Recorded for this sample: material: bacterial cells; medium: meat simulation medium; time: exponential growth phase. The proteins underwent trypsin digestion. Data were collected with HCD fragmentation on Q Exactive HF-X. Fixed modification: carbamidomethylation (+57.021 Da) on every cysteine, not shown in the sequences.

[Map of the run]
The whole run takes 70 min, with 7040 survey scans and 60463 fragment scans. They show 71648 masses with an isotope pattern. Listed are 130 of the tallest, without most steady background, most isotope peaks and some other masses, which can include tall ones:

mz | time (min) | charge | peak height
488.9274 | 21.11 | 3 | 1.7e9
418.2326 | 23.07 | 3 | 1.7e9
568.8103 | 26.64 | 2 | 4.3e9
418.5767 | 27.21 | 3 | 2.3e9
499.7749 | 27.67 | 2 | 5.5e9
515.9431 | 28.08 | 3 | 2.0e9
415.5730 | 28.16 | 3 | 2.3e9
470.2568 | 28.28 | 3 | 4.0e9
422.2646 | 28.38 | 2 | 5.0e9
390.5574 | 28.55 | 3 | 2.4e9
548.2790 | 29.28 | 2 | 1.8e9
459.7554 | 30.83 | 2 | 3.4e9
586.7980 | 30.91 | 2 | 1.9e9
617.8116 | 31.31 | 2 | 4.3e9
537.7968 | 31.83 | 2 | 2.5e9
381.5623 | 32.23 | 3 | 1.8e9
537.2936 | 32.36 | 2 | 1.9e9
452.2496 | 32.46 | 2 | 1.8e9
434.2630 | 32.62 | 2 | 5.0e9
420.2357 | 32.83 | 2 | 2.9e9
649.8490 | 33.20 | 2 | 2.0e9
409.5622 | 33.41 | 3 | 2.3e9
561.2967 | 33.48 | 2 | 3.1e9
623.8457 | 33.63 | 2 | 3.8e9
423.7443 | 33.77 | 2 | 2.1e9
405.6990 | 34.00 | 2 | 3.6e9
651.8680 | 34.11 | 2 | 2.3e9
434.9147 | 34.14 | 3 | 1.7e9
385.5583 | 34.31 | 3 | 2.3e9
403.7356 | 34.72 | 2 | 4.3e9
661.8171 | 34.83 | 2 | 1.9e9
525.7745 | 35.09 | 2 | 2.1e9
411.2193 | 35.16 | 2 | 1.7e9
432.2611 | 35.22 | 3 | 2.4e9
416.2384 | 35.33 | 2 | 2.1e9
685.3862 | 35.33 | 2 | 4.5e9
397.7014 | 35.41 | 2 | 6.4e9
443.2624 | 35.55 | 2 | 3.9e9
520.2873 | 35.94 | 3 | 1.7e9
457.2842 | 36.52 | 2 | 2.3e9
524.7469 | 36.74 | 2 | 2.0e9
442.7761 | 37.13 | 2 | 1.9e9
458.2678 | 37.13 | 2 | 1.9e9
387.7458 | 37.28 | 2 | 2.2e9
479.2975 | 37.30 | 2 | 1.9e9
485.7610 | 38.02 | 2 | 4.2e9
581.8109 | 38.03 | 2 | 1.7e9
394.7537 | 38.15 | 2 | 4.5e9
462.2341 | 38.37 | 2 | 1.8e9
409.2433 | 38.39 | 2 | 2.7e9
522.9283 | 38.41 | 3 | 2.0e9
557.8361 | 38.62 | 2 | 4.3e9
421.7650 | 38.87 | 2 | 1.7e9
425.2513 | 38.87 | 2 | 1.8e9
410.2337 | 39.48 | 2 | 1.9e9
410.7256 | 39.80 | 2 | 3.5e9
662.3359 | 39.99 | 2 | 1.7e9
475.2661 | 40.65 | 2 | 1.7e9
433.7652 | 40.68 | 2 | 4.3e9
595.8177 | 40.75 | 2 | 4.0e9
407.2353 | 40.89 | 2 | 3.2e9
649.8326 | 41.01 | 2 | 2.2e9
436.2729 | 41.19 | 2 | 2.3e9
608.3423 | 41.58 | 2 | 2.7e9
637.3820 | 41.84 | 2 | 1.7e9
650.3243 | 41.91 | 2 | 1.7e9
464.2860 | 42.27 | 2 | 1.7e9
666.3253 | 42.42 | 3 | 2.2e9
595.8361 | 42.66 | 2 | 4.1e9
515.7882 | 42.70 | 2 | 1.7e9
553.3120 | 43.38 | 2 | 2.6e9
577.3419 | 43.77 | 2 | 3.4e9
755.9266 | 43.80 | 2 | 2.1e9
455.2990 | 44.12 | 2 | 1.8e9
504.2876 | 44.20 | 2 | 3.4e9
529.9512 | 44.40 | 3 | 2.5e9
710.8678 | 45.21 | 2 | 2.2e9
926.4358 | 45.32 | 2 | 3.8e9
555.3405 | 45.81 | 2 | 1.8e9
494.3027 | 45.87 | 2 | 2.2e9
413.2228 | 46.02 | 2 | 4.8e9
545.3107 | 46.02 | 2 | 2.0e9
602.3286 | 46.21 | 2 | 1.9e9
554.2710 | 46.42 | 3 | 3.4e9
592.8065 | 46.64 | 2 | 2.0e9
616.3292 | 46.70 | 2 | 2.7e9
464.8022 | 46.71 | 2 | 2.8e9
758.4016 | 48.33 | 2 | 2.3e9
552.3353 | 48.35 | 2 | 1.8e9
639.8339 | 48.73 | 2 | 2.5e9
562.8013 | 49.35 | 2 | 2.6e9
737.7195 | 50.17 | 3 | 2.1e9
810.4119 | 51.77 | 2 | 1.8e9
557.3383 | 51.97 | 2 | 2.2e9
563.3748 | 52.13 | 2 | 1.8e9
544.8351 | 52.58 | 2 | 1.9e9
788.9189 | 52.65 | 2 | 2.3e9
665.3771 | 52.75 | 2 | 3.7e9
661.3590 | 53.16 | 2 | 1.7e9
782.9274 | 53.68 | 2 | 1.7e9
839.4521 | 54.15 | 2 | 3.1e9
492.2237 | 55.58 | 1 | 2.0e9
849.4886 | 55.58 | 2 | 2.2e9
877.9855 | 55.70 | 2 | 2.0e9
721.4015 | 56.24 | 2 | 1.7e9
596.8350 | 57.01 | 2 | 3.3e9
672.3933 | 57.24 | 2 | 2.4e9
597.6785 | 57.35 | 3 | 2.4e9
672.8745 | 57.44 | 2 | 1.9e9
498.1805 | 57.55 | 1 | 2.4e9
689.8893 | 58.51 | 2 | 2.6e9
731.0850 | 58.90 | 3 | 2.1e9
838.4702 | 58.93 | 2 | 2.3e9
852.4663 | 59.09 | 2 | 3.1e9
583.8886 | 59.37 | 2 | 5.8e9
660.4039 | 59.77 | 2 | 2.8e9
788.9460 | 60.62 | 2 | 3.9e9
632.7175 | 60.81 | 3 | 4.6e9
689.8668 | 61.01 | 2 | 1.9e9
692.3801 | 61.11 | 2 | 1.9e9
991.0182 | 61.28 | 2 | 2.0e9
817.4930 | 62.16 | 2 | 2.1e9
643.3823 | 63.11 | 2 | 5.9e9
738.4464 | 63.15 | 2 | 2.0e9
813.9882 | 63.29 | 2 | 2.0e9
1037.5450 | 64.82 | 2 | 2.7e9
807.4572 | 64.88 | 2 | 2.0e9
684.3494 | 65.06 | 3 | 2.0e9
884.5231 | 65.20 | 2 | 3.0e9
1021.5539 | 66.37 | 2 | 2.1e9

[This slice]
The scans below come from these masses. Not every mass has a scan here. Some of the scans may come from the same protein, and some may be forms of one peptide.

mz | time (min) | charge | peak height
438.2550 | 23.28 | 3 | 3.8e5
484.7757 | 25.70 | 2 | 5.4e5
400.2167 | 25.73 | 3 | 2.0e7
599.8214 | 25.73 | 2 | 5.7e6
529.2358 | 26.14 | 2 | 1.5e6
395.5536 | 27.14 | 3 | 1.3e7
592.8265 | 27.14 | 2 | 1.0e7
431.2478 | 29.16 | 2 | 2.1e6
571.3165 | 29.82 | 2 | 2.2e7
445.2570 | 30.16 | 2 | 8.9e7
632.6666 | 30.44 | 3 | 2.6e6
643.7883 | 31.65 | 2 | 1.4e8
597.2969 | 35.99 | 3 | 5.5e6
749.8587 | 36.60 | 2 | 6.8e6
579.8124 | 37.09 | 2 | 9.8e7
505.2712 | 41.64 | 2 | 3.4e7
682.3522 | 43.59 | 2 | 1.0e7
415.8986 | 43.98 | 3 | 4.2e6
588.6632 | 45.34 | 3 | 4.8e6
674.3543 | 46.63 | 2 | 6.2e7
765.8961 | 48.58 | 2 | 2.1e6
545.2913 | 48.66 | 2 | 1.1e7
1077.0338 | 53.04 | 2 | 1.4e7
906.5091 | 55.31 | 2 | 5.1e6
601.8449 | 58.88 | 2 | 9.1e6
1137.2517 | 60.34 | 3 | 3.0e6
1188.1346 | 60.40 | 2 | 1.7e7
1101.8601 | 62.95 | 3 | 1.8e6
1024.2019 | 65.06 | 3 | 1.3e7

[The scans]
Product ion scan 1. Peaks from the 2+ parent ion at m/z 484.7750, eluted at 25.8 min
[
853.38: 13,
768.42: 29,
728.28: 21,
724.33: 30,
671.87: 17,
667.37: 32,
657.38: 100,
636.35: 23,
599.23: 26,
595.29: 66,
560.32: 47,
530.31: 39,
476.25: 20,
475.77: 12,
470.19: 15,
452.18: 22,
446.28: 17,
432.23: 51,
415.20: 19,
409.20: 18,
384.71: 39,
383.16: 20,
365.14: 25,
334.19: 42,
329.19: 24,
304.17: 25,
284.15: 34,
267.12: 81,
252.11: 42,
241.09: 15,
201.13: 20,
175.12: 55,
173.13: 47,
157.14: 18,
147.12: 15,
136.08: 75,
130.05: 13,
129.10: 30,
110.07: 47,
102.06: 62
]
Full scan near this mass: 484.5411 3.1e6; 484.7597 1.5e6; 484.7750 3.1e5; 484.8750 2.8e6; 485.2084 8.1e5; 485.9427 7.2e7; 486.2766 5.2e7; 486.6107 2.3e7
Suggested sequence: SLTHQVQR
Confidence: almost certain, 99%
Next best: n/a
Protein: MurR/RpiR family transcriptional regulator (CNY62_00735, A0A1D2LS21)
Explained peaks: 110.07 -> imm(H); 173.13 -> a2; 175.12 -> y1; 201.13 -> b2; 334.19 -> y5++; 384.71 -> y6++; 475.77 -> prec-H2O++; 530.31 -> y4; 667.37 -> y5; 768.42 -> y6

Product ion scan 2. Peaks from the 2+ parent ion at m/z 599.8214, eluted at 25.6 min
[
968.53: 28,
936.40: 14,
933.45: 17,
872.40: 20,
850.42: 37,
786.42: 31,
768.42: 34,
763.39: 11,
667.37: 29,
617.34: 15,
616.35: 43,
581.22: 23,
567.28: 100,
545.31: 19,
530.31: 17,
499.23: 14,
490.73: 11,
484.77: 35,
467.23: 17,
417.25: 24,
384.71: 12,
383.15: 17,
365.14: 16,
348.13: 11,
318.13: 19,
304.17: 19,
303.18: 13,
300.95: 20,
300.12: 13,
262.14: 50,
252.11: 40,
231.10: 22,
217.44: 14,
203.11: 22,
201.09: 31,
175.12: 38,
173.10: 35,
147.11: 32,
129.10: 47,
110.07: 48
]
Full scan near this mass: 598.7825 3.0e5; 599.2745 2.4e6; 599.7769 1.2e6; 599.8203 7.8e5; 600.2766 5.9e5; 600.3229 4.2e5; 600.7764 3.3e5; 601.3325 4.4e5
Compared with scan 1, this peptide measures about 230.09 Da heavier. The two peak together, so the shorter may have broken off the longer in the ion source. Shared peaks include scan 1's y1, y4, y5, y6 and y6++.
Suggested sequence: TESLTHQVQR
Confidence: almost certain, 99%
Next best: n/a
Protein: MurR/RpiR family transcriptional regulator (CNY62_00735, A0A1D2LS21)
Explained peaks: 110.07 -> imm(H); 175.12 -> y1; 203.11 -> a2; 231.10 -> b2; 300.12 -> b3-H2O; 303.18 -> y2; 318.13 -> b3; 384.71 -> y6++; 484.77 -> y8++; 530.31 -> y4; 667.37 -> y5; 768.42 -> y6; 968.53 -> y8

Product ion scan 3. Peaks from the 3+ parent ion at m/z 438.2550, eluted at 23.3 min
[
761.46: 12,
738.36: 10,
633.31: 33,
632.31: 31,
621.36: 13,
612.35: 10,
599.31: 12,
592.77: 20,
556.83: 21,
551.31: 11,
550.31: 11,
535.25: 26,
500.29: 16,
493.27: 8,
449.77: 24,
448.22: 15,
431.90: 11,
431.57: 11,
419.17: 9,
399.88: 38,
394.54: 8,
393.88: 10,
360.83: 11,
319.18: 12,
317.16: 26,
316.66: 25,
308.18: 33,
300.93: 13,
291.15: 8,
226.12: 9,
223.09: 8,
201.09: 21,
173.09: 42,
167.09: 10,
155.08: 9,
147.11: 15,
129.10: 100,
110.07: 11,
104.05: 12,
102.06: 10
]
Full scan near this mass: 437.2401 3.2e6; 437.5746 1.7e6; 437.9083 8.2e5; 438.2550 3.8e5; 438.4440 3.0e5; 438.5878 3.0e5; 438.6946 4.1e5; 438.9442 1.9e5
Suggested sequence: AELTHSANTLKK
Confidence: highly likely, 90%
Next best: n/a
Protein: L-lactate dehydrogenase (ldhL, A0A2X0QLU9)
Explained peaks: 102.06 -> imm(E); 110.07 -> imm(H); 129.10 -> y1-H2O; 147.11 -> y1; 173.09 -> a2; 201.09 -> b2; 449.77 -> y8++; 500.29 -> y9++; 556.83 -> y10++; 612.35 -> y11-H2O++; 621.36 -> y11++; 761.46 -> y7

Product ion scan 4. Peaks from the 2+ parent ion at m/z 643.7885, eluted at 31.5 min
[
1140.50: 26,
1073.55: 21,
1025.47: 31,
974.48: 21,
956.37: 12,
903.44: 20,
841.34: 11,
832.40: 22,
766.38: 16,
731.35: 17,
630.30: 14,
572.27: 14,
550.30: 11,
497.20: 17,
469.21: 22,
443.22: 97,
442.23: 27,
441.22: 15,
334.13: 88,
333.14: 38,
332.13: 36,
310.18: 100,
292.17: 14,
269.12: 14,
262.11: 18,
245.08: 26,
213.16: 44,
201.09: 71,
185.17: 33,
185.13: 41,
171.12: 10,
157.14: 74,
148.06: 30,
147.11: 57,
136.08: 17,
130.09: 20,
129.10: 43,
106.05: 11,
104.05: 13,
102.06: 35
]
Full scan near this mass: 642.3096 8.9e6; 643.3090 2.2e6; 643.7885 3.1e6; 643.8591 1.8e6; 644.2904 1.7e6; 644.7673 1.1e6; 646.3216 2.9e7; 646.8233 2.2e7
Suggested sequence: ALLDHSESGDNE
Confidence: highly likely, 90%
Next best: n/a
Protein: BMC domain-containing protein (BTBSAS_20040, A0A1D2K2J0)
Explained peaks: 102.06 -> imm(E); 148.06 -> y1; 157.14 -> a2; 185.13 -> b2; 245.08 -> y2-NH3; 262.11 -> y2; 550.30 -> b5; 766.38 -> b7; 1025.47 -> b10

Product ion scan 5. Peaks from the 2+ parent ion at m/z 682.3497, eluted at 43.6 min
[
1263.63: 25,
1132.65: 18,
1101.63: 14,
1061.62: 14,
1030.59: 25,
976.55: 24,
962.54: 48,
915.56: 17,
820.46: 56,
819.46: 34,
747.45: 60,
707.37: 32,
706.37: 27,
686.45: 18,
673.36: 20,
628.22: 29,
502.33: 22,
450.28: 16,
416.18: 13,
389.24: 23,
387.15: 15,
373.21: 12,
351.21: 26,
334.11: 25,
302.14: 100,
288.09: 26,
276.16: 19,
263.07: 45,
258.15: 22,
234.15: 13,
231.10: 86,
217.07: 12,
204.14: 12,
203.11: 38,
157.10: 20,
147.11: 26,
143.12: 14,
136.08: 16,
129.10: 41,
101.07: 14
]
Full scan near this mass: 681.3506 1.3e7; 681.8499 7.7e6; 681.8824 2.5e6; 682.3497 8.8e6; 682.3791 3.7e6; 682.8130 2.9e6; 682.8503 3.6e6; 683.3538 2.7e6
Suggested sequence: M[+15.9949]DADTQALLIEK
Confidence: almost certain, 99%
Next best: n/a
Protein: BMC domain-containing protein (BTBSAS_20040, A0A1D2K2J0)
Explained peaks: 101.07 -> imm(Q); 129.10 -> y1-H2O; 147.11 -> y1; 258.15 -> y2-H2O; 263.07 -> b2; 276.16 -> y2; 334.11 -> b3; 389.24 -> y3; 416.18 -> int ADTQ; 502.33 -> y4; 686.45 -> y6; 915.56 -> y8; 1030.59 -> y9; 1101.63 -> y10
Probably co-isolated: TEAVSQPTVVFGK, charge 2, m/z 681.88; its peaks: 204.14 -> y2; 231.10 -> b2; 302.14 -> b3; 351.21 -> y3; 450.28 -> y4; 747.45 -> y7; 962.54 -> y9; 1061.62 -> y10; 1132.65 -> y11

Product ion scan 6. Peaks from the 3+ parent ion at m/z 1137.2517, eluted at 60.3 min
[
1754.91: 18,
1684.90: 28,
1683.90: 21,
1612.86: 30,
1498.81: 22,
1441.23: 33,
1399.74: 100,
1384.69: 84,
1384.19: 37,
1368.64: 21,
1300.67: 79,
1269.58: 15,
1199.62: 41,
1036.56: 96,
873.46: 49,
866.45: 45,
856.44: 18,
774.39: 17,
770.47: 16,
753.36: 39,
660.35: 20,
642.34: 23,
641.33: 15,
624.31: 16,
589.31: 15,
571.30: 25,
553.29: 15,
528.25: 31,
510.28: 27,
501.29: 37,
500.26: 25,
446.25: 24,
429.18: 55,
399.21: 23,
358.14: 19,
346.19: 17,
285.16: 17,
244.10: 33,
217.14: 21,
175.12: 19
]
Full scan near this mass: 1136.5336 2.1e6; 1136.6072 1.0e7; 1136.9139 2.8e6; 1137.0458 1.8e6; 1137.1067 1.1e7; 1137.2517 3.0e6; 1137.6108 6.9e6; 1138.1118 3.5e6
Suggested sequence: NENAVLPVSAYMDGSHYGIEDVYLGTPAVIGR via the M+2 peak
Confidence: about even, 60%
Next best: n/a
Protein: L-lactate dehydrogenase (ldhL, A0A2X0QLU9), if the peptide is right
Explained peaks: 175.12 -> y1; 244.10 -> b2; 358.14 -> b3; 429.18 -> b4; 528.25 -> b5; 624.31 -> b6-NH3; 641.33 -> b6; 642.34 -> b6 M+1; 770.47 -> y8; 1384.19 -> y26++; 1384.69 -> y26++ M+1

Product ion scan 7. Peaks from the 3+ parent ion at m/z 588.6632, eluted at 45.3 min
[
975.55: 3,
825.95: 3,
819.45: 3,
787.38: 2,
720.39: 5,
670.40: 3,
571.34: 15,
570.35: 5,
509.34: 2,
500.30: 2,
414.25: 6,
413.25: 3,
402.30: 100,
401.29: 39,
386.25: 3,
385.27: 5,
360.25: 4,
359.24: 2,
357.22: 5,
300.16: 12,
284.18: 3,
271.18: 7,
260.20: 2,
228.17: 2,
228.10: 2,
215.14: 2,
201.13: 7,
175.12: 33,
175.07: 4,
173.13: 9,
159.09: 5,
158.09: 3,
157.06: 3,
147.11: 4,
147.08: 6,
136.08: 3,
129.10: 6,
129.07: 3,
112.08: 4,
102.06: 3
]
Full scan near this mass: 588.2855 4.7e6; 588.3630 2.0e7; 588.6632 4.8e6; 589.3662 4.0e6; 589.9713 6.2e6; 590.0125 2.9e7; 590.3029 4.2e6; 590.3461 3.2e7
Suggested sequence: LSEEKLNQATNYLIK
Confidence: about even, 45%
Next best: n/a
Protein: MurR/RpiR family transcriptional regulator (CNY62_00735, A0A1D2LS21), if the peptide is right
Explained peaks: 136.08 -> imm(Y); 147.11 -> y1; 173.13 -> a2; 201.13 -> b2; 260.20 -> y2; 825.95 -> y14++

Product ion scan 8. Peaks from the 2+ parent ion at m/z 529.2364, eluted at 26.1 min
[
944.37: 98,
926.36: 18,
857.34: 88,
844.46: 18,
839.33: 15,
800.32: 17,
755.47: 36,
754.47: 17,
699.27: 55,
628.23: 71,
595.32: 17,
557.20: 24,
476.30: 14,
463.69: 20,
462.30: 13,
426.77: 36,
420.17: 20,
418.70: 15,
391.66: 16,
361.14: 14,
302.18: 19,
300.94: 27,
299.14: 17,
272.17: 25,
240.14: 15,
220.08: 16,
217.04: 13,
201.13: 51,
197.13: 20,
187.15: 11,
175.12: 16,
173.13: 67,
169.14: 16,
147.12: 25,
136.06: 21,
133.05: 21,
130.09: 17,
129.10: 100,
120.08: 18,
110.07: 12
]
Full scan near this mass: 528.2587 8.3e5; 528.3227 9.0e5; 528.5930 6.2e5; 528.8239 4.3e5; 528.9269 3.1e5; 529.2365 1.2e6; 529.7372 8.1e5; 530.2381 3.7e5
Suggested sequence: unknown

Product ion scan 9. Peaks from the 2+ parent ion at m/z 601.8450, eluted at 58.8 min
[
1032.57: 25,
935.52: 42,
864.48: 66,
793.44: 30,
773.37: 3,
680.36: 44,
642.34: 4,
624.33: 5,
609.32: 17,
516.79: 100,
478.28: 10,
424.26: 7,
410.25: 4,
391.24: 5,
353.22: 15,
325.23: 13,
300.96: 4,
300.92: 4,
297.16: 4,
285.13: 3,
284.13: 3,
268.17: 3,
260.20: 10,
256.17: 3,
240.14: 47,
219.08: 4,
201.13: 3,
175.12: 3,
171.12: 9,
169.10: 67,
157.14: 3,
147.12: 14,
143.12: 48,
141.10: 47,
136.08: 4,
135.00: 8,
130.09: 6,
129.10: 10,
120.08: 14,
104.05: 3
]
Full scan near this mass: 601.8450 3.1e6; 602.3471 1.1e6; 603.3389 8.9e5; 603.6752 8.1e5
Suggested sequence: GIPAALAMSMLK
Confidence: almost certain, 99%
Next best: n/a
Protein: Serine phosphatase controls the activity of the piezosome (Stressosome) (rsbU, A0A2X0QPA6)
Explained peaks: 104.05 -> imm(M); 129.10 -> y1-H2O; 130.09 -> y1-NH3; 141.10 -> int PA-CO; 143.12 -> a2; 147.12 -> y1; 169.10 -> int PA; 171.12 -> b2; 219.08 -> int MS; 240.14 -> int PAA; 256.17 -> int AAL; 260.20 -> y2; 268.17 -> b3; 353.22 -> int IPAA; 391.24 -> y3; 410.25 -> b5; 424.26 -> int PAALA; 478.28 -> y4; 516.79 -> y10++; 609.32 -> y5; 680.36 -> y6; 793.44 -> y7; 864.48 -> y8; 935.52 -> y9; 1032.57 -> y10

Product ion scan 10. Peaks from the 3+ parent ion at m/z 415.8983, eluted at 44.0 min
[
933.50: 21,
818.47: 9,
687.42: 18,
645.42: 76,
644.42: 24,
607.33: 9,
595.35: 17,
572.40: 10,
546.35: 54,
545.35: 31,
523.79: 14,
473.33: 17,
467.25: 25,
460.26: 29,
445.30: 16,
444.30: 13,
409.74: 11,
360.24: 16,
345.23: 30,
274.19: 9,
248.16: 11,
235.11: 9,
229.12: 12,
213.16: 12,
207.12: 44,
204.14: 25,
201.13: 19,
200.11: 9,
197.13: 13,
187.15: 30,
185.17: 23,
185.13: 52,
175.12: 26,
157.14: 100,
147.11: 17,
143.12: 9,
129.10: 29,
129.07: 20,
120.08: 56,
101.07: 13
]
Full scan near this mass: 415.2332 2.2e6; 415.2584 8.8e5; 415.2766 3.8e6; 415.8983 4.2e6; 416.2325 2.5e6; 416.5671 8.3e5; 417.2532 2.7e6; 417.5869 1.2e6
Suggested sequence: AGAIDMDVLGKR
Confidence: almost certain, 99%
Next best: n/a
Protein: HD domain-containing protein (BTBSAS_60087, A0A1D2L385)
Explained peaks: 101.07 -> a2; 129.07 -> b2; 175.12 -> y1; 200.11 -> b3; 360.24 -> y3; 409.74 -> y7++; 467.25 -> y8++; 473.33 -> y4; 523.79 -> y9++; 572.40 -> y5; 687.42 -> y6; 818.47 -> y7; 933.50 -> y8
Probably co-isolated: AIVTVLGR, charge 2, m/z 414.77; its peaks: 185.13 -> b2; 345.23 -> y3; 444.30 -> y4; 545.35 -> y5; 644.42 -> y6

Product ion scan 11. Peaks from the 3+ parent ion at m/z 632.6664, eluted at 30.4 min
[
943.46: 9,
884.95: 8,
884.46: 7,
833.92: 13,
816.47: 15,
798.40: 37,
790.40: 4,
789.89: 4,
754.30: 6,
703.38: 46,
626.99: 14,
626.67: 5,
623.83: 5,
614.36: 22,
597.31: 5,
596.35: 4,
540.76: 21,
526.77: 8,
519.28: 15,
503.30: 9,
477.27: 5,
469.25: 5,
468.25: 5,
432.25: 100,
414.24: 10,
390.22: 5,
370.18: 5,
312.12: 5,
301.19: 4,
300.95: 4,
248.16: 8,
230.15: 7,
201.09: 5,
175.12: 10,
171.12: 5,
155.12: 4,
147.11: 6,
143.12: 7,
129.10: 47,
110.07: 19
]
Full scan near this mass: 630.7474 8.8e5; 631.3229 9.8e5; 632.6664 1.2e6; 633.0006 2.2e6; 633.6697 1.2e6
Suggested sequence: KTAPNETSNHIAELSQR
Confidence: almost certain, 99%
Next best: n/a
Protein: HD domain-containing protein (BTBSAS_60087, A0A1D2L385)
Explained peaks: 110.07 -> imm(H); 175.12 -> y1; 201.09 -> int AE; 230.15 -> b2; 301.19 -> b3; 390.22 -> y3; 477.27 -> y8++; 503.30 -> y4; 540.76 -> b10++; 597.31 -> b11++; 626.67 -> prec-H2O+++; 626.99 -> prec-NH3+++; 703.38 -> y6; 789.89 -> y14-NH3++; 798.40 -> y14++; 816.47 -> y7; 833.92 -> y15++; 884.46 -> y16++; 943.46 -> b9

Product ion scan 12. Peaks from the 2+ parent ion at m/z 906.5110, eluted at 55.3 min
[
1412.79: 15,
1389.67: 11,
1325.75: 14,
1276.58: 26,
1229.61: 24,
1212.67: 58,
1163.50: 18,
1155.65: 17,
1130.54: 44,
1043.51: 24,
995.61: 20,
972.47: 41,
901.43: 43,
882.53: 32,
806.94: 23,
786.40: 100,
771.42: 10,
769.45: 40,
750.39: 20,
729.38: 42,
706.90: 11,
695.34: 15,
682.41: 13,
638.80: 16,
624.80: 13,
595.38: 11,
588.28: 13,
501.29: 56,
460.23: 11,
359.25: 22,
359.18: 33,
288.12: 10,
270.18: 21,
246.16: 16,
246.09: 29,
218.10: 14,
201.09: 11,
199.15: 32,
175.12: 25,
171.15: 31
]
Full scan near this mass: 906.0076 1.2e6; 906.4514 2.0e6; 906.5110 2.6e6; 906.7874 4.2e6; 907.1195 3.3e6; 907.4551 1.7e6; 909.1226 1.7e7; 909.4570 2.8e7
Suggested sequence: VVAESLGCLLSSHVIAR via the M+1 peak
Confidence: almost certain, 99%
Next best: n/a
Protein: BMC domain-containing protein (BTBSAS_20040, A0A1D2K2J0)
Explained peaks: 171.15 -> a2; 175.12 -> y1; 199.15 -> b2; 201.09 -> int AE; 246.16 -> y2; 270.18 -> b3; 288.12 -> int AES; 359.25 -> y3; 595.38 -> y5; 682.41 -> y6; 706.90 -> y13++; 769.45 -> y7; 771.42 -> y14++; 806.94 -> y15++; 882.53 -> y8; 995.61 -> y9; 1155.65 -> y10; 1212.67 -> y11; 1325.75 -> y12; 1412.79 -> y13

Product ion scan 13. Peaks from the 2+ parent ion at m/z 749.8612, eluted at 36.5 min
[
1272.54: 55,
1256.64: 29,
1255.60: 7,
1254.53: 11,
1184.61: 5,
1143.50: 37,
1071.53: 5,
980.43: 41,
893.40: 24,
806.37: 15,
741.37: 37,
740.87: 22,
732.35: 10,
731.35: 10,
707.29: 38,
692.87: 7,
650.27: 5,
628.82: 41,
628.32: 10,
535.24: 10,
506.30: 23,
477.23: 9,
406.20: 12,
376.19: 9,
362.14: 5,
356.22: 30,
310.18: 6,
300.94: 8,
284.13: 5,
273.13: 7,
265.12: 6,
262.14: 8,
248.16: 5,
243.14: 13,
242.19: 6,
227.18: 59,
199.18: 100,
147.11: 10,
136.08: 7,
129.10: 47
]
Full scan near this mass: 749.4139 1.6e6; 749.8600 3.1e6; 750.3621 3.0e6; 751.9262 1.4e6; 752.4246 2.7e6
Suggested sequence: IIEYSSVGDESGDK
Confidence: almost certain, 99%
Next best: n/a
Protein: HD domain-containing protein (BTBSAS_60087, A0A1D2L385)
Explained peaks: 129.10 -> y1-H2O; 136.08 -> imm(Y); 147.11 -> y1; 199.18 -> a2; 227.18 -> b2; 243.14 -> int IE; 262.14 -> y2; 356.22 -> b3; 406.20 -> y4; 535.24 -> y5; 650.27 -> y6; 707.29 -> y7; 806.37 -> y8; 893.40 -> y9; 980.43 -> y10; 1143.50 -> y11; 1254.53 -> y12-H2O; 1272.54 -> y12

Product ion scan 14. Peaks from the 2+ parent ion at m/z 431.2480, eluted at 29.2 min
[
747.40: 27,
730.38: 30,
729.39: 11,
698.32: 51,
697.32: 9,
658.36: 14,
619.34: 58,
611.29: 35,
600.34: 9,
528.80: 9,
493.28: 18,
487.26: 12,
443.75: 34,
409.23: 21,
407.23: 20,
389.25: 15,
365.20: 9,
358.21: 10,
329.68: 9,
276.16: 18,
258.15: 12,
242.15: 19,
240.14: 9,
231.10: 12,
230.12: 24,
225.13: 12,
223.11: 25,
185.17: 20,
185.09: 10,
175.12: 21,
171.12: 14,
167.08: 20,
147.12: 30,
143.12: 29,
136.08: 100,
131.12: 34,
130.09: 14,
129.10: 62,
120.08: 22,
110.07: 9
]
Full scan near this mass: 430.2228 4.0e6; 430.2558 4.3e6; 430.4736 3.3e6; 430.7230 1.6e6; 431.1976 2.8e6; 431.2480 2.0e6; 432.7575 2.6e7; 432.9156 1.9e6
Suggested sequence: IQTEIEK via the M+1 peak
Confidence: almost certain, 99%
Next best: n/a
Protein: MurR/RpiR family transcriptional regulator (CNY62_00735, A0A1D2LS21)
Explained peaks: 129.10 -> y1-H2O; 130.09 -> y1-NH3; 147.12 -> y1; 225.13 -> b2-NH3; 242.15 -> b2; 258.15 -> y2-H2O; 276.16 -> y2; 365.20 -> y6-H2O++; 389.25 -> y3; 619.34 -> y5; 729.39 -> y6-H2O; 730.38 -> y6-NH3; 747.40 -> y6

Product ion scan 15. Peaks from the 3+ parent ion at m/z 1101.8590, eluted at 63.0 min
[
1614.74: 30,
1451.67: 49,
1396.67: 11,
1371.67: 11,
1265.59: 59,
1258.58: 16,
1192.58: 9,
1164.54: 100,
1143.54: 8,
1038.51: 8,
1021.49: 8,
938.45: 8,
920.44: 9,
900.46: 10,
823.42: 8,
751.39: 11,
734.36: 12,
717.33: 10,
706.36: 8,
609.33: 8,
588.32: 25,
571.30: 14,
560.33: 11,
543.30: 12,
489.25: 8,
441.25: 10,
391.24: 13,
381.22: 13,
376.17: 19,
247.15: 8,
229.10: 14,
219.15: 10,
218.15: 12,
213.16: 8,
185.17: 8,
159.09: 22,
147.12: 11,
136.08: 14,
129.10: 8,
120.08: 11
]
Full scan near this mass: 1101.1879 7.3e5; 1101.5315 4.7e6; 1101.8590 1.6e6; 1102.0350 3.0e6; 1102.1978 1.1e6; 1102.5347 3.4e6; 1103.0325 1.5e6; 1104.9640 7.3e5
Suggested sequence: VFTYSSAGHEIGFWYNALDNEYQDLYAK via the M+2 peak
Confidence: more likely than not, 80%
Next best: VFTYSSAGHEIGFWYN[+0.9840]ALDNEYQDLYAK via the M+1 peak (less likely, 5%)
The 1 Da shift has two readings: isotope or deamidation.
Protein: Serine phosphatase controls the activity of the piezosome (Stressosome) (rsbU, A0A2X0QPA6)
Explained peaks for the leading candidate: 120.08 -> imm(F); 129.10 -> y1-H2O; 136.08 -> imm(Y); 147.12 -> y1; 159.09 -> imm(W); 218.15 -> y2; 219.15 -> a2; 247.15 -> b2; 381.22 -> y3; 609.33 -> y5; 900.46 -> y7; 1143.54 -> y9; 1192.58 -> b11; 1258.58 -> y10; 1371.67 -> y11; 1396.67 -> b13

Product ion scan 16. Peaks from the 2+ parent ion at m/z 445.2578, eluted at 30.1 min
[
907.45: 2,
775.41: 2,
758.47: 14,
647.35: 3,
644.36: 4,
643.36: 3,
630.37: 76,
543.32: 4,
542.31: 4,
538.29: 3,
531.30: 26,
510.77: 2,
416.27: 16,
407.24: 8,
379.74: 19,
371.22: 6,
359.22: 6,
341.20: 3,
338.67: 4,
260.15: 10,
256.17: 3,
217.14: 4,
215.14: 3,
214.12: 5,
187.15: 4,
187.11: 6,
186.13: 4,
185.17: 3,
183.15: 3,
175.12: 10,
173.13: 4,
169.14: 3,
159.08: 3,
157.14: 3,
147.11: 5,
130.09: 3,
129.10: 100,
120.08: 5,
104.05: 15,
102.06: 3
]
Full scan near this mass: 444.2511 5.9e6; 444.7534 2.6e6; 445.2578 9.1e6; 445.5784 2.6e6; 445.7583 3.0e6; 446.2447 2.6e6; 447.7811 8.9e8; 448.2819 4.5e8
Suggested sequence: MKVDQLR
Confidence: almost certain, 99%
Next best: n/a
Protein: BMC domain-containing protein (BTBSAS_20040, A0A1D2K2J0)
Explained peaks: 104.05 -> imm(M); 175.12 -> y1; 260.15 -> b2; 359.22 -> b3; 371.22 -> y6-NH3++; 379.74 -> y6++; 416.27 -> y3; 531.30 -> y4; 630.37 -> y5; 758.47 -> y6

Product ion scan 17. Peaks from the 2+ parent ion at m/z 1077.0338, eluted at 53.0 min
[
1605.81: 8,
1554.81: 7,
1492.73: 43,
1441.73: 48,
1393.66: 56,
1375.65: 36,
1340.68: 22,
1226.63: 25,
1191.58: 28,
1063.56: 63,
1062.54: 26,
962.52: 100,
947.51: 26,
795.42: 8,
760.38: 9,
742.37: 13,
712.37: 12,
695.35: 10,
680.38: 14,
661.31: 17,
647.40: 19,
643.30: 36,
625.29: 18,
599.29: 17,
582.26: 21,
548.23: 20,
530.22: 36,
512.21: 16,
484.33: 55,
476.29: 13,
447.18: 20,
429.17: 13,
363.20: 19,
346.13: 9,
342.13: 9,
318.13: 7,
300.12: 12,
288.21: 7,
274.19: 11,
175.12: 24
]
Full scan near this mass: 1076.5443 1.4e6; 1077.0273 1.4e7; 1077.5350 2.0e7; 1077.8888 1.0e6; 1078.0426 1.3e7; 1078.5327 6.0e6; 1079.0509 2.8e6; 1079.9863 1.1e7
Suggested sequence: YAVAQALENNESETIMDVR
Confidence: about even, 55%
Next best: LADQNFAGEGINYDERAIR via the M+1 peak (less likely, 5%)
More than one sequence is compatible with the scan.
Protein: MurR/RpiR family transcriptional regulator (CNY62_00735, A0A1D2LS21), if the peptide is right
Explained peaks for the leading candidate: 175.12 -> y1; 274.19 -> y2

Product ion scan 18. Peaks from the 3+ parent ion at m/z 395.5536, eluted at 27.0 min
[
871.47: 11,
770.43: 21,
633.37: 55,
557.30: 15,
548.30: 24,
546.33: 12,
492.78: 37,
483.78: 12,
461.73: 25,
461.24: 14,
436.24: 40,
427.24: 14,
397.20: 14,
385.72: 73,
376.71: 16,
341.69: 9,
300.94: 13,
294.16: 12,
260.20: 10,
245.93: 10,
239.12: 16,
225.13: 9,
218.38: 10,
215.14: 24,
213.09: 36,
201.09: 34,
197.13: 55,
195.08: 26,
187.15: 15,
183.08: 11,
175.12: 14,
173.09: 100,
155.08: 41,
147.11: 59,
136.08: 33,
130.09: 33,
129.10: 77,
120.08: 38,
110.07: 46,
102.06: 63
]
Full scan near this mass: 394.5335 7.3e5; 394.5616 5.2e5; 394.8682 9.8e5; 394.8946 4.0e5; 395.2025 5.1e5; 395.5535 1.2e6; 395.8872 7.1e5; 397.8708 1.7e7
Relative to scan 3, the neutral mass is about 128.10 Da lighter. The peaks in common include scan 3's b2 and y1. Shifted by that mass, divided by the ion's charge: scan 3's y7 to 633.37 (y6 here), y8++ to 385.72 (y7++ here), y9++ to 436.24 (y8++ here), y10++ to 492.78 (y9++ here), y11++ to 557.30 (y10++ here).
Suggested sequence: AELTHSANTLK
Confidence: almost certain, 99%
Next best: n/a
Protein: L-lactate dehydrogenase (ldhL, A0A2X0QLU9)
Explained peaks: 102.06 -> imm(E); 110.07 -> imm(H); 129.10 -> y1-H2O; 130.09 -> y1-NH3; 147.11 -> y1; 173.09 -> a2; 183.08 -> b2-H2O; 187.15 -> int LT-CO; 197.13 -> int LT-H2O; 201.09 -> b2; 215.14 -> int LT; 239.12 -> int TH; 260.20 -> y2; 376.71 -> y7-H2O++; 385.72 -> y7++; 427.24 -> y8-H2O++; 436.24 -> y8++; 483.78 -> y9-H2O++; 492.78 -> y9++; 546.33 -> y5; 548.30 -> y10-H2O++; 557.30 -> y10++; 633.37 -> y6; 770.43 -> y7

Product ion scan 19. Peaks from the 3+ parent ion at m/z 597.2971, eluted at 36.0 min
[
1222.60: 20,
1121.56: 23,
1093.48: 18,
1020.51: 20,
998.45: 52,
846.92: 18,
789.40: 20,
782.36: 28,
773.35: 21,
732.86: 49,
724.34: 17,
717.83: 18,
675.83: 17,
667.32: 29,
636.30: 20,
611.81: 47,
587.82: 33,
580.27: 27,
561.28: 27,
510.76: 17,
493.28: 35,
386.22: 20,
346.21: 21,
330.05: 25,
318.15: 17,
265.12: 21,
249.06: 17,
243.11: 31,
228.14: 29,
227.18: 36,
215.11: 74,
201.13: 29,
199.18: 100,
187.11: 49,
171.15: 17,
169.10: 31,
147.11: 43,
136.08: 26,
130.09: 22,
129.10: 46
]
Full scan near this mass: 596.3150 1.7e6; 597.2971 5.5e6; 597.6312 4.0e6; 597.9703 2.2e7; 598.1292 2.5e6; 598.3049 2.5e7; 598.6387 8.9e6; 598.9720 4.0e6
Relative to scan 13, the neutral mass is about 291.16 Da heavier. Recurring here: scan 13's b2 and y1. Shifted by that mass: that scan's y7 to 998.45 (y9 here).
Suggested sequence: IIEYSSVGDESGDKYK
Confidence: highly likely, 90%
Next best: n/a
Protein: HD domain-containing protein (BTBSAS_60087, A0A1D2L385)
Explained peaks: 129.10 -> y1-H2O; 130.09 -> y1-NH3; 136.08 -> imm(Y); 147.11 -> y1; 199.18 -> a2; 227.18 -> b2; 636.30 -> y12++; 717.83 -> y13++; 773.35 -> y14-H2O++; 782.36 -> y14++; 998.45 -> y9

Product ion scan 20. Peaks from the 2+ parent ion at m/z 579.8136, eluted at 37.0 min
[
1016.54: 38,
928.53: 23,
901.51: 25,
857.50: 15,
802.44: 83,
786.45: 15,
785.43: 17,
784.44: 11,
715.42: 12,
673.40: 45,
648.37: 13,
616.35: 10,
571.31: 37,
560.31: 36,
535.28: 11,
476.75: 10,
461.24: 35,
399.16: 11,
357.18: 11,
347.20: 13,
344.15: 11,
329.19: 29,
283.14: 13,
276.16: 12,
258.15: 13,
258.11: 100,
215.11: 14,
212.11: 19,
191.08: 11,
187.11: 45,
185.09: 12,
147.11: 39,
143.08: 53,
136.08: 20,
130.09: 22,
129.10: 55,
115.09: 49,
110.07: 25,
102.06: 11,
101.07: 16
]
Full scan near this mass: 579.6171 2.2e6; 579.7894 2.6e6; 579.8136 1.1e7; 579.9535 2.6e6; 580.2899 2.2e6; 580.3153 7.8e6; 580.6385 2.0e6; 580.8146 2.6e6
Suggested sequence: AADVELVNAEK
Confidence: almost certain, 99%
Next best: n/a
Protein: BMC domain-containing protein (BTBSAS_20040, A0A1D2K2J0)
Explained peaks: 102.06 -> imm(E); 115.09 -> a2; 129.10 -> y1-H2O; 130.09 -> y1-NH3; 143.08 -> b2; 147.11 -> y1; 187.11 -> int DV-CO; 215.11 -> int DV; 258.11 -> b3; 258.15 -> y2-H2O; 276.16 -> y2; 329.19 -> y3-H2O; 344.15 -> int DVE; 347.20 -> y3; 357.18 -> b4; 461.24 -> y4; 560.31 -> y5; 673.40 -> y6; 784.44 -> y7-H2O; 802.44 -> y7; 901.51 -> y8; 1016.54 -> y9

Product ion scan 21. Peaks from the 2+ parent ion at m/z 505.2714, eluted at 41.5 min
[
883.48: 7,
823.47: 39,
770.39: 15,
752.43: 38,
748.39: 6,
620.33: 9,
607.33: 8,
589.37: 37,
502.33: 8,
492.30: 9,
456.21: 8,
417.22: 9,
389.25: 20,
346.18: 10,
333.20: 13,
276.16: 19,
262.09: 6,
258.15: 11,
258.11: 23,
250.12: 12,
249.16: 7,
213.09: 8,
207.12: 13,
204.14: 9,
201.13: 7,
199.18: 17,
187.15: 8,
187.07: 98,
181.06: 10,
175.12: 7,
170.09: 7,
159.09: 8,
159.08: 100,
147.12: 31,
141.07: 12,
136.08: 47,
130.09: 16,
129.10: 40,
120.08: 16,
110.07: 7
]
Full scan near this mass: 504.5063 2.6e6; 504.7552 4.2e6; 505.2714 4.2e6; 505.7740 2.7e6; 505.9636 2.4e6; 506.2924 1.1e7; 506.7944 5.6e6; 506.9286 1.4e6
Suggested sequence: DAAYSIIEK
Confidence: almost certain, 99%
Next best: n/a
Protein: L-lactate dehydrogenase (ldhL, A0A2X0QLU9)
Explained peaks: 129.10 -> y1-H2O; 130.09 -> y1-NH3; 136.08 -> imm(Y); 147.12 -> y1; 159.08 -> a2; 187.07 -> b2; 201.13 -> int SI; 258.11 -> b3; 258.15 -> y2-H2O; 276.16 -> y2; 389.25 -> y3; 502.33 -> y4; 589.37 -> y5; 752.43 -> y6; 823.47 -> y7

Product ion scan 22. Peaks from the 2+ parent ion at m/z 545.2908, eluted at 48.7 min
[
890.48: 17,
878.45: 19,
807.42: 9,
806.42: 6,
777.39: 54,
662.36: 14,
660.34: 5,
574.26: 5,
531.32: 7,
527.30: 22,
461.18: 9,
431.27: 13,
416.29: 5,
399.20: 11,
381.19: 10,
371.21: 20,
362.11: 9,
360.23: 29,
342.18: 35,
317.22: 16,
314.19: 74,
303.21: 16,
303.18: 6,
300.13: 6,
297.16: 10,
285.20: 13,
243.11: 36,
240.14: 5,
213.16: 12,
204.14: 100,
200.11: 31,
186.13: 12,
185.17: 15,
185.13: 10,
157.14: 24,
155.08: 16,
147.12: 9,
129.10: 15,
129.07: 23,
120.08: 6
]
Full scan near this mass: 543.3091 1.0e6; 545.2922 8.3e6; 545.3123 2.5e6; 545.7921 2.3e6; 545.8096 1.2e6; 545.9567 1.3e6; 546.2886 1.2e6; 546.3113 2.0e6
Against scan 10, the neutral mass is about 156.11 Da lighter. The peaks in common include that scan's b2 and b3. Shifted by that mass: that scan's y3 to 204.14 (y2 here), y4 to 317.22 (y3 here), y5 to 416.29 (y4 here), y6 to 531.32 (y5 here), y7 to 662.36 (y6 here).
Suggested sequence: AGAIDMDVLGK
Confidence: almost certain, 99%
Next best: n/a
Protein: HD domain-containing protein (BTBSAS_60087, A0A1D2L385)
Explained peaks: 129.07 -> b2; 129.10 -> y1-H2O; 147.12 -> y1; 186.13 -> y2-H2O; 200.11 -> b3; 204.14 -> y2; 317.22 -> y3; 362.11 -> int DMD; 416.29 -> y4; 461.18 -> int DMDV; 531.32 -> y5; 662.36 -> y6; 777.39 -> y7; 890.48 -> y8

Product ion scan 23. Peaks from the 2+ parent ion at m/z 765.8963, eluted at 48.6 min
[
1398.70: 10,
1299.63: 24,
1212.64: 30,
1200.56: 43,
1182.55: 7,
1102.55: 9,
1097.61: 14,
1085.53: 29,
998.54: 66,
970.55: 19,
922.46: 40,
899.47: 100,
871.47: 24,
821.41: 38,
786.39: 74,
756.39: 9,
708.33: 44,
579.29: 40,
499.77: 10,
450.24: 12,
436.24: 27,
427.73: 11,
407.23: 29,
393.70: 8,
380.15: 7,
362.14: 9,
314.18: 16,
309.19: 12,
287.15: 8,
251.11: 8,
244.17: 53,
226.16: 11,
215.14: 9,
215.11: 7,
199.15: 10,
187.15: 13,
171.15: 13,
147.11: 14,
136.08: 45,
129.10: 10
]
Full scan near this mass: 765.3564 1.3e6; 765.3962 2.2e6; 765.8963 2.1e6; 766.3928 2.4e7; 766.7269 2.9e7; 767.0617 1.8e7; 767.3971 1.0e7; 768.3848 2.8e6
Suggested sequence: QWINGDADLQLEK via the M+1 peak
Confidence: less likely, 30%
Next best: KSRHM[+15.9949]TQAELADK (less likely, 10%)
More than one sequence is compatible with the scan.
Protein: HD domain-containing protein (BTBSAS_60087, A0A1D2L385), if the peptide is right
Explained peaks for the leading candidate: 147.11 -> y1; 287.15 -> a2; 756.39 -> prec-H2O++; 1085.53 -> y10-NH3; 1102.55 -> y10

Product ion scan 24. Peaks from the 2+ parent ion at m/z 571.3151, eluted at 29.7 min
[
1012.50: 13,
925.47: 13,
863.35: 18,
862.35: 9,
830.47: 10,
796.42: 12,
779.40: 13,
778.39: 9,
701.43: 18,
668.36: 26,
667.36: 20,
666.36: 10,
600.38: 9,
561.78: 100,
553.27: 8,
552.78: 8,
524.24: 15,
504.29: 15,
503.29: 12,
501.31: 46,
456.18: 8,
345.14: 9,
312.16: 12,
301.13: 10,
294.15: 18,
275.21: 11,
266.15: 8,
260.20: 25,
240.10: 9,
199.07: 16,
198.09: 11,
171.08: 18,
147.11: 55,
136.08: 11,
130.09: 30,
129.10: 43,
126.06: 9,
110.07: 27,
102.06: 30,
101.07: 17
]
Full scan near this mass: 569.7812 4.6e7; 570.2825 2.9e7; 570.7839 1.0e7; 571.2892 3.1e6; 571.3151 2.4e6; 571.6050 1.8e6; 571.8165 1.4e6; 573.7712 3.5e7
Suggested sequence: [-17.0265]-QTVETVPEKK
Confidence: almost certain, 99%
Next best: n/a
Protein: BMC domain-containing protein (BTBSAS_20040, A0A1D2K2J0)
Explained peaks: 101.07 -> imm(Q); 102.06 -> imm(E); 129.10 -> y1-H2O; 130.09 -> y1-NH3; 147.11 -> y1; 275.21 -> y2; 294.15 -> b3-H2O; 312.16 -> b3; 501.31 -> y4; 524.24 -> b5-H2O; 600.38 -> y5; 701.43 -> y6; 830.47 -> y7

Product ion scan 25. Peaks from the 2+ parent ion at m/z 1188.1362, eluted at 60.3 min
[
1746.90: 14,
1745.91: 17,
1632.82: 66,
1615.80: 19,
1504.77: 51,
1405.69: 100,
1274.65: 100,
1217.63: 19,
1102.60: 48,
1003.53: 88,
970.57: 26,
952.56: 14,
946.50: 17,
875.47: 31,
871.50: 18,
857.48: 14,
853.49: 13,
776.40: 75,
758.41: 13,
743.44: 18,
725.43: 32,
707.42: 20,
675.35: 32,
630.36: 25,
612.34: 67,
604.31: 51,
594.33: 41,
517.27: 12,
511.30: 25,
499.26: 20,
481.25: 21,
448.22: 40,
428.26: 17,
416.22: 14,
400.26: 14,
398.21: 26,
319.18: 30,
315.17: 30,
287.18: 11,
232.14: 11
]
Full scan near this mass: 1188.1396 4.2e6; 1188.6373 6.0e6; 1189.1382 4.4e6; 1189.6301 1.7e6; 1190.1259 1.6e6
Suggested sequence: ISGGLTTIQVMGDVGAVTAGVESGR
Confidence: almost certain, 99%
Next best: n/a
Protein: BMC domain-containing protein (BTBSAS_20040, A0A1D2K2J0)
Explained peaks: 232.14 -> y2; 287.18 -> a4; 315.17 -> b4; 319.18 -> y3; 400.26 -> a5; 428.26 -> b5; 448.22 -> y4; 511.30 -> b6-H2O; 604.31 -> y6; 612.34 -> b7-H2O; 630.36 -> b7; 675.35 -> y7; 725.43 -> b8-H2O; 743.44 -> b8; 776.40 -> y8; 853.49 -> b9-H2O; 871.50 -> b9; 875.47 -> y9; 946.50 -> y10; 952.56 -> b10-H2O; 970.57 -> b10; 1003.53 -> y11; 1102.60 -> y12; 1217.63 -> y13; 1274.65 -> y14; 1405.69 -> y15; 1504.77 -> y16; 1615.80 -> y17-NH3; 1632.82 -> y17; 1745.91 -> y18

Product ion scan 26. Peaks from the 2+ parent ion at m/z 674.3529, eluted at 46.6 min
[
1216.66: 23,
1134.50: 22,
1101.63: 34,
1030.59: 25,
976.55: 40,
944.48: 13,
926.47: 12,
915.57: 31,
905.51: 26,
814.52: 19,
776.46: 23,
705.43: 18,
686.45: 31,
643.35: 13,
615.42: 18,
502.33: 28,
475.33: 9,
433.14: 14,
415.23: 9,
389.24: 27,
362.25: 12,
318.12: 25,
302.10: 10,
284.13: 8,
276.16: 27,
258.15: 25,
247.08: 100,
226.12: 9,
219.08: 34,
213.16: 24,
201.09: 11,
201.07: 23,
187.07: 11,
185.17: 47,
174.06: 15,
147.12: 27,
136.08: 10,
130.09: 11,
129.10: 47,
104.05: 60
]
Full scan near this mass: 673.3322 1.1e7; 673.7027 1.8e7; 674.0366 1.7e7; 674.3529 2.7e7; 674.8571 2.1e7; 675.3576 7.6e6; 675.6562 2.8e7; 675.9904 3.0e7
Against scan 5, the neutral mass is about 15.99 Da lighter. Shared peaks include that scan's y1, y2, y3, y4, y6, y8, y9 and y10. Shifted by that mass: scan 5's b2 to 247.08, b3 to 318.12.
Suggested sequence: MDADTQALLIEK
Confidence: almost certain, 99%
Next best: n/a
Protein: BMC domain-containing protein (BTBSAS_20040, A0A1D2K2J0)
Explained peaks: 104.05 -> imm(M); 129.10 -> y1-H2O; 130.09 -> y1-NH3; 147.12 -> y1; 187.07 -> int DA; 219.08 -> a2; 247.08 -> b2; 258.15 -> y2-H2O; 276.16 -> y2; 302.10 -> int DAD; 318.12 -> b3; 389.24 -> y3; 433.14 -> b4; 502.33 -> y4; 615.42 -> y5; 686.45 -> y6; 814.52 -> y7; 915.57 -> y8; 1030.59 -> y9; 1101.63 -> y10; 1216.66 -> y11

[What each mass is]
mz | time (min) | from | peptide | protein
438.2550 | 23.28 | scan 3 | AELTHSANTLKK | ldhL
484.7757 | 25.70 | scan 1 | SLTHQVQR | MurR/RpiR family transcriptional regulator (A0A1D2LS21)
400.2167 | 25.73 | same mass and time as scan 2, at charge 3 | TESLTHQVQR | MurR/RpiR family transcriptional regulator (A0A1D2LS21)
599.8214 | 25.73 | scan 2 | TESLTHQVQR | MurR/RpiR family transcriptional regulator (A0A1D2LS21)
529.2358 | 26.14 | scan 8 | unlabelled | -
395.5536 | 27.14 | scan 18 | AELTHSANTLK | ldhL
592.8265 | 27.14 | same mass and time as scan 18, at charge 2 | AELTHSANTLK | ldhL
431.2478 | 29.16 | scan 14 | IQTEIEK via the M+1 peak | MurR/RpiR family transcriptional regulator (A0A1D2LS21)
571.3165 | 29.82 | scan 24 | [-17.0265]-QTVETVPEKK | BMC domain-containing protein (A0A1D2K2J0)
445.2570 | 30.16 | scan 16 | MKVDQLR | BMC domain-containing protein (A0A1D2K2J0)
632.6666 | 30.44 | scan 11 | KTAPNETSNHIAELSQR | HD domain-containing protein (A0A1D2L385)
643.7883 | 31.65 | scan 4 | ALLDHSESGDNE | BMC domain-containing protein (A0A1D2K2J0)
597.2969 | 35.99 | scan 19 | IIEYSSVGDESGDKYK | HD domain-containing protein (A0A1D2L385)
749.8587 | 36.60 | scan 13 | IIEYSSVGDESGDK | HD domain-containing protein (A0A1D2L385)
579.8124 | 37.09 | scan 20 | AADVELVNAEK | BMC domain-containing protein (A0A1D2K2J0)
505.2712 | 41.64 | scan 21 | DAAYSIIEK | ldhL
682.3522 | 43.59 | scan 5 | M[+15.9949]DADTQALLIEK | BMC domain-containing protein (A0A1D2K2J0)
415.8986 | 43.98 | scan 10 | AGAIDMDVLGKR | HD domain-containing protein (A0A1D2L385)
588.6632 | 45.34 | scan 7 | LSEEKLNQATNYLIK (only a guess) | MurR/RpiR family transcriptional regulator (A0A1D2LS21), if the peptide is right
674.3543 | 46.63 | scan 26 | MDADTQALLIEK | BMC domain-containing protein (A0A1D2K2J0)
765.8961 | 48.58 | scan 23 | QWINGDADLQLEK via the M+1 peak (only a guess) | HD domain-containing protein (A0A1D2L385), if the peptide is right
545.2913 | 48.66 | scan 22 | AGAIDMDVLGK | HD domain-containing protein (A0A1D2L385)
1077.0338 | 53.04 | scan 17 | YAVAQALENNESETIMDVR (uncertain) | MurR/RpiR family transcriptional regulator (A0A1D2LS21), if the peptide is right
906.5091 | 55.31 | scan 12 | VVAESLGCLLSSHVIAR via the M+1 peak | BMC domain-containing protein (A0A1D2K2J0)
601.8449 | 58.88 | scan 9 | GIPAALAMSMLK | rsbU
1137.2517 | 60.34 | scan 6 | NENAVLPVSAYMDGSHYGIEDVYLGTPAVIGR via the M+2 peak (uncertain) | ldhL, if the peptide is right
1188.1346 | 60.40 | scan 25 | ISGGLTTIQVMGDVGAVTAGVESGR | BMC domain-containing protein (A0A1D2K2J0)
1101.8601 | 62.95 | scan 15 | VFTYSSAGHEIGFWYNALDNEYQDLYAK via the M+2 peak (uncertain) | rsbU
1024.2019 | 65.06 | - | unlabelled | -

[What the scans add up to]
- Scans 1, 2 and 14: 3 peptides of MurR/RpiR family transcriptional regulator (CNY62_00735, A0A1D2LS21). These scans cover residues 88-104 of its 259 residues. Scans 7 and 17 may belong here too.
- Scans 3, 18 and 21: 3 peptides of L-lactate dehydrogenase (ldhL, A0A2X0QLU9). These scans cover residues 217-225 and 295-306 of its 317 residues. Scan 6 may belong here too.
- Scans 4, 5, 12, 16, 20, 24, 25 and 26: 7 peptides of BMC domain-containing protein (BTBSAS_20040, A0A1D2K2J0). These scans cover residues 27-91, 96-105, 120-126 and 153-164 of its 164 residues.
- Scans 9 and 15: 2 peptides of Serine phosphatase controls the activity of the piezosome (Stressosome) (rsbU, A0A2X0QPA6). These scans cover residues 160-171 and 218-245 of its 336 residues.
- Scans 10, 11, 13, 19 and 22: 5 peptides of HD domain-containing protein (BTBSAS_60087, A0A1D2L385). These scans cover residues 266-282, 309-324 and 338-349 of its 420 residues. Scan 23 may belong here too.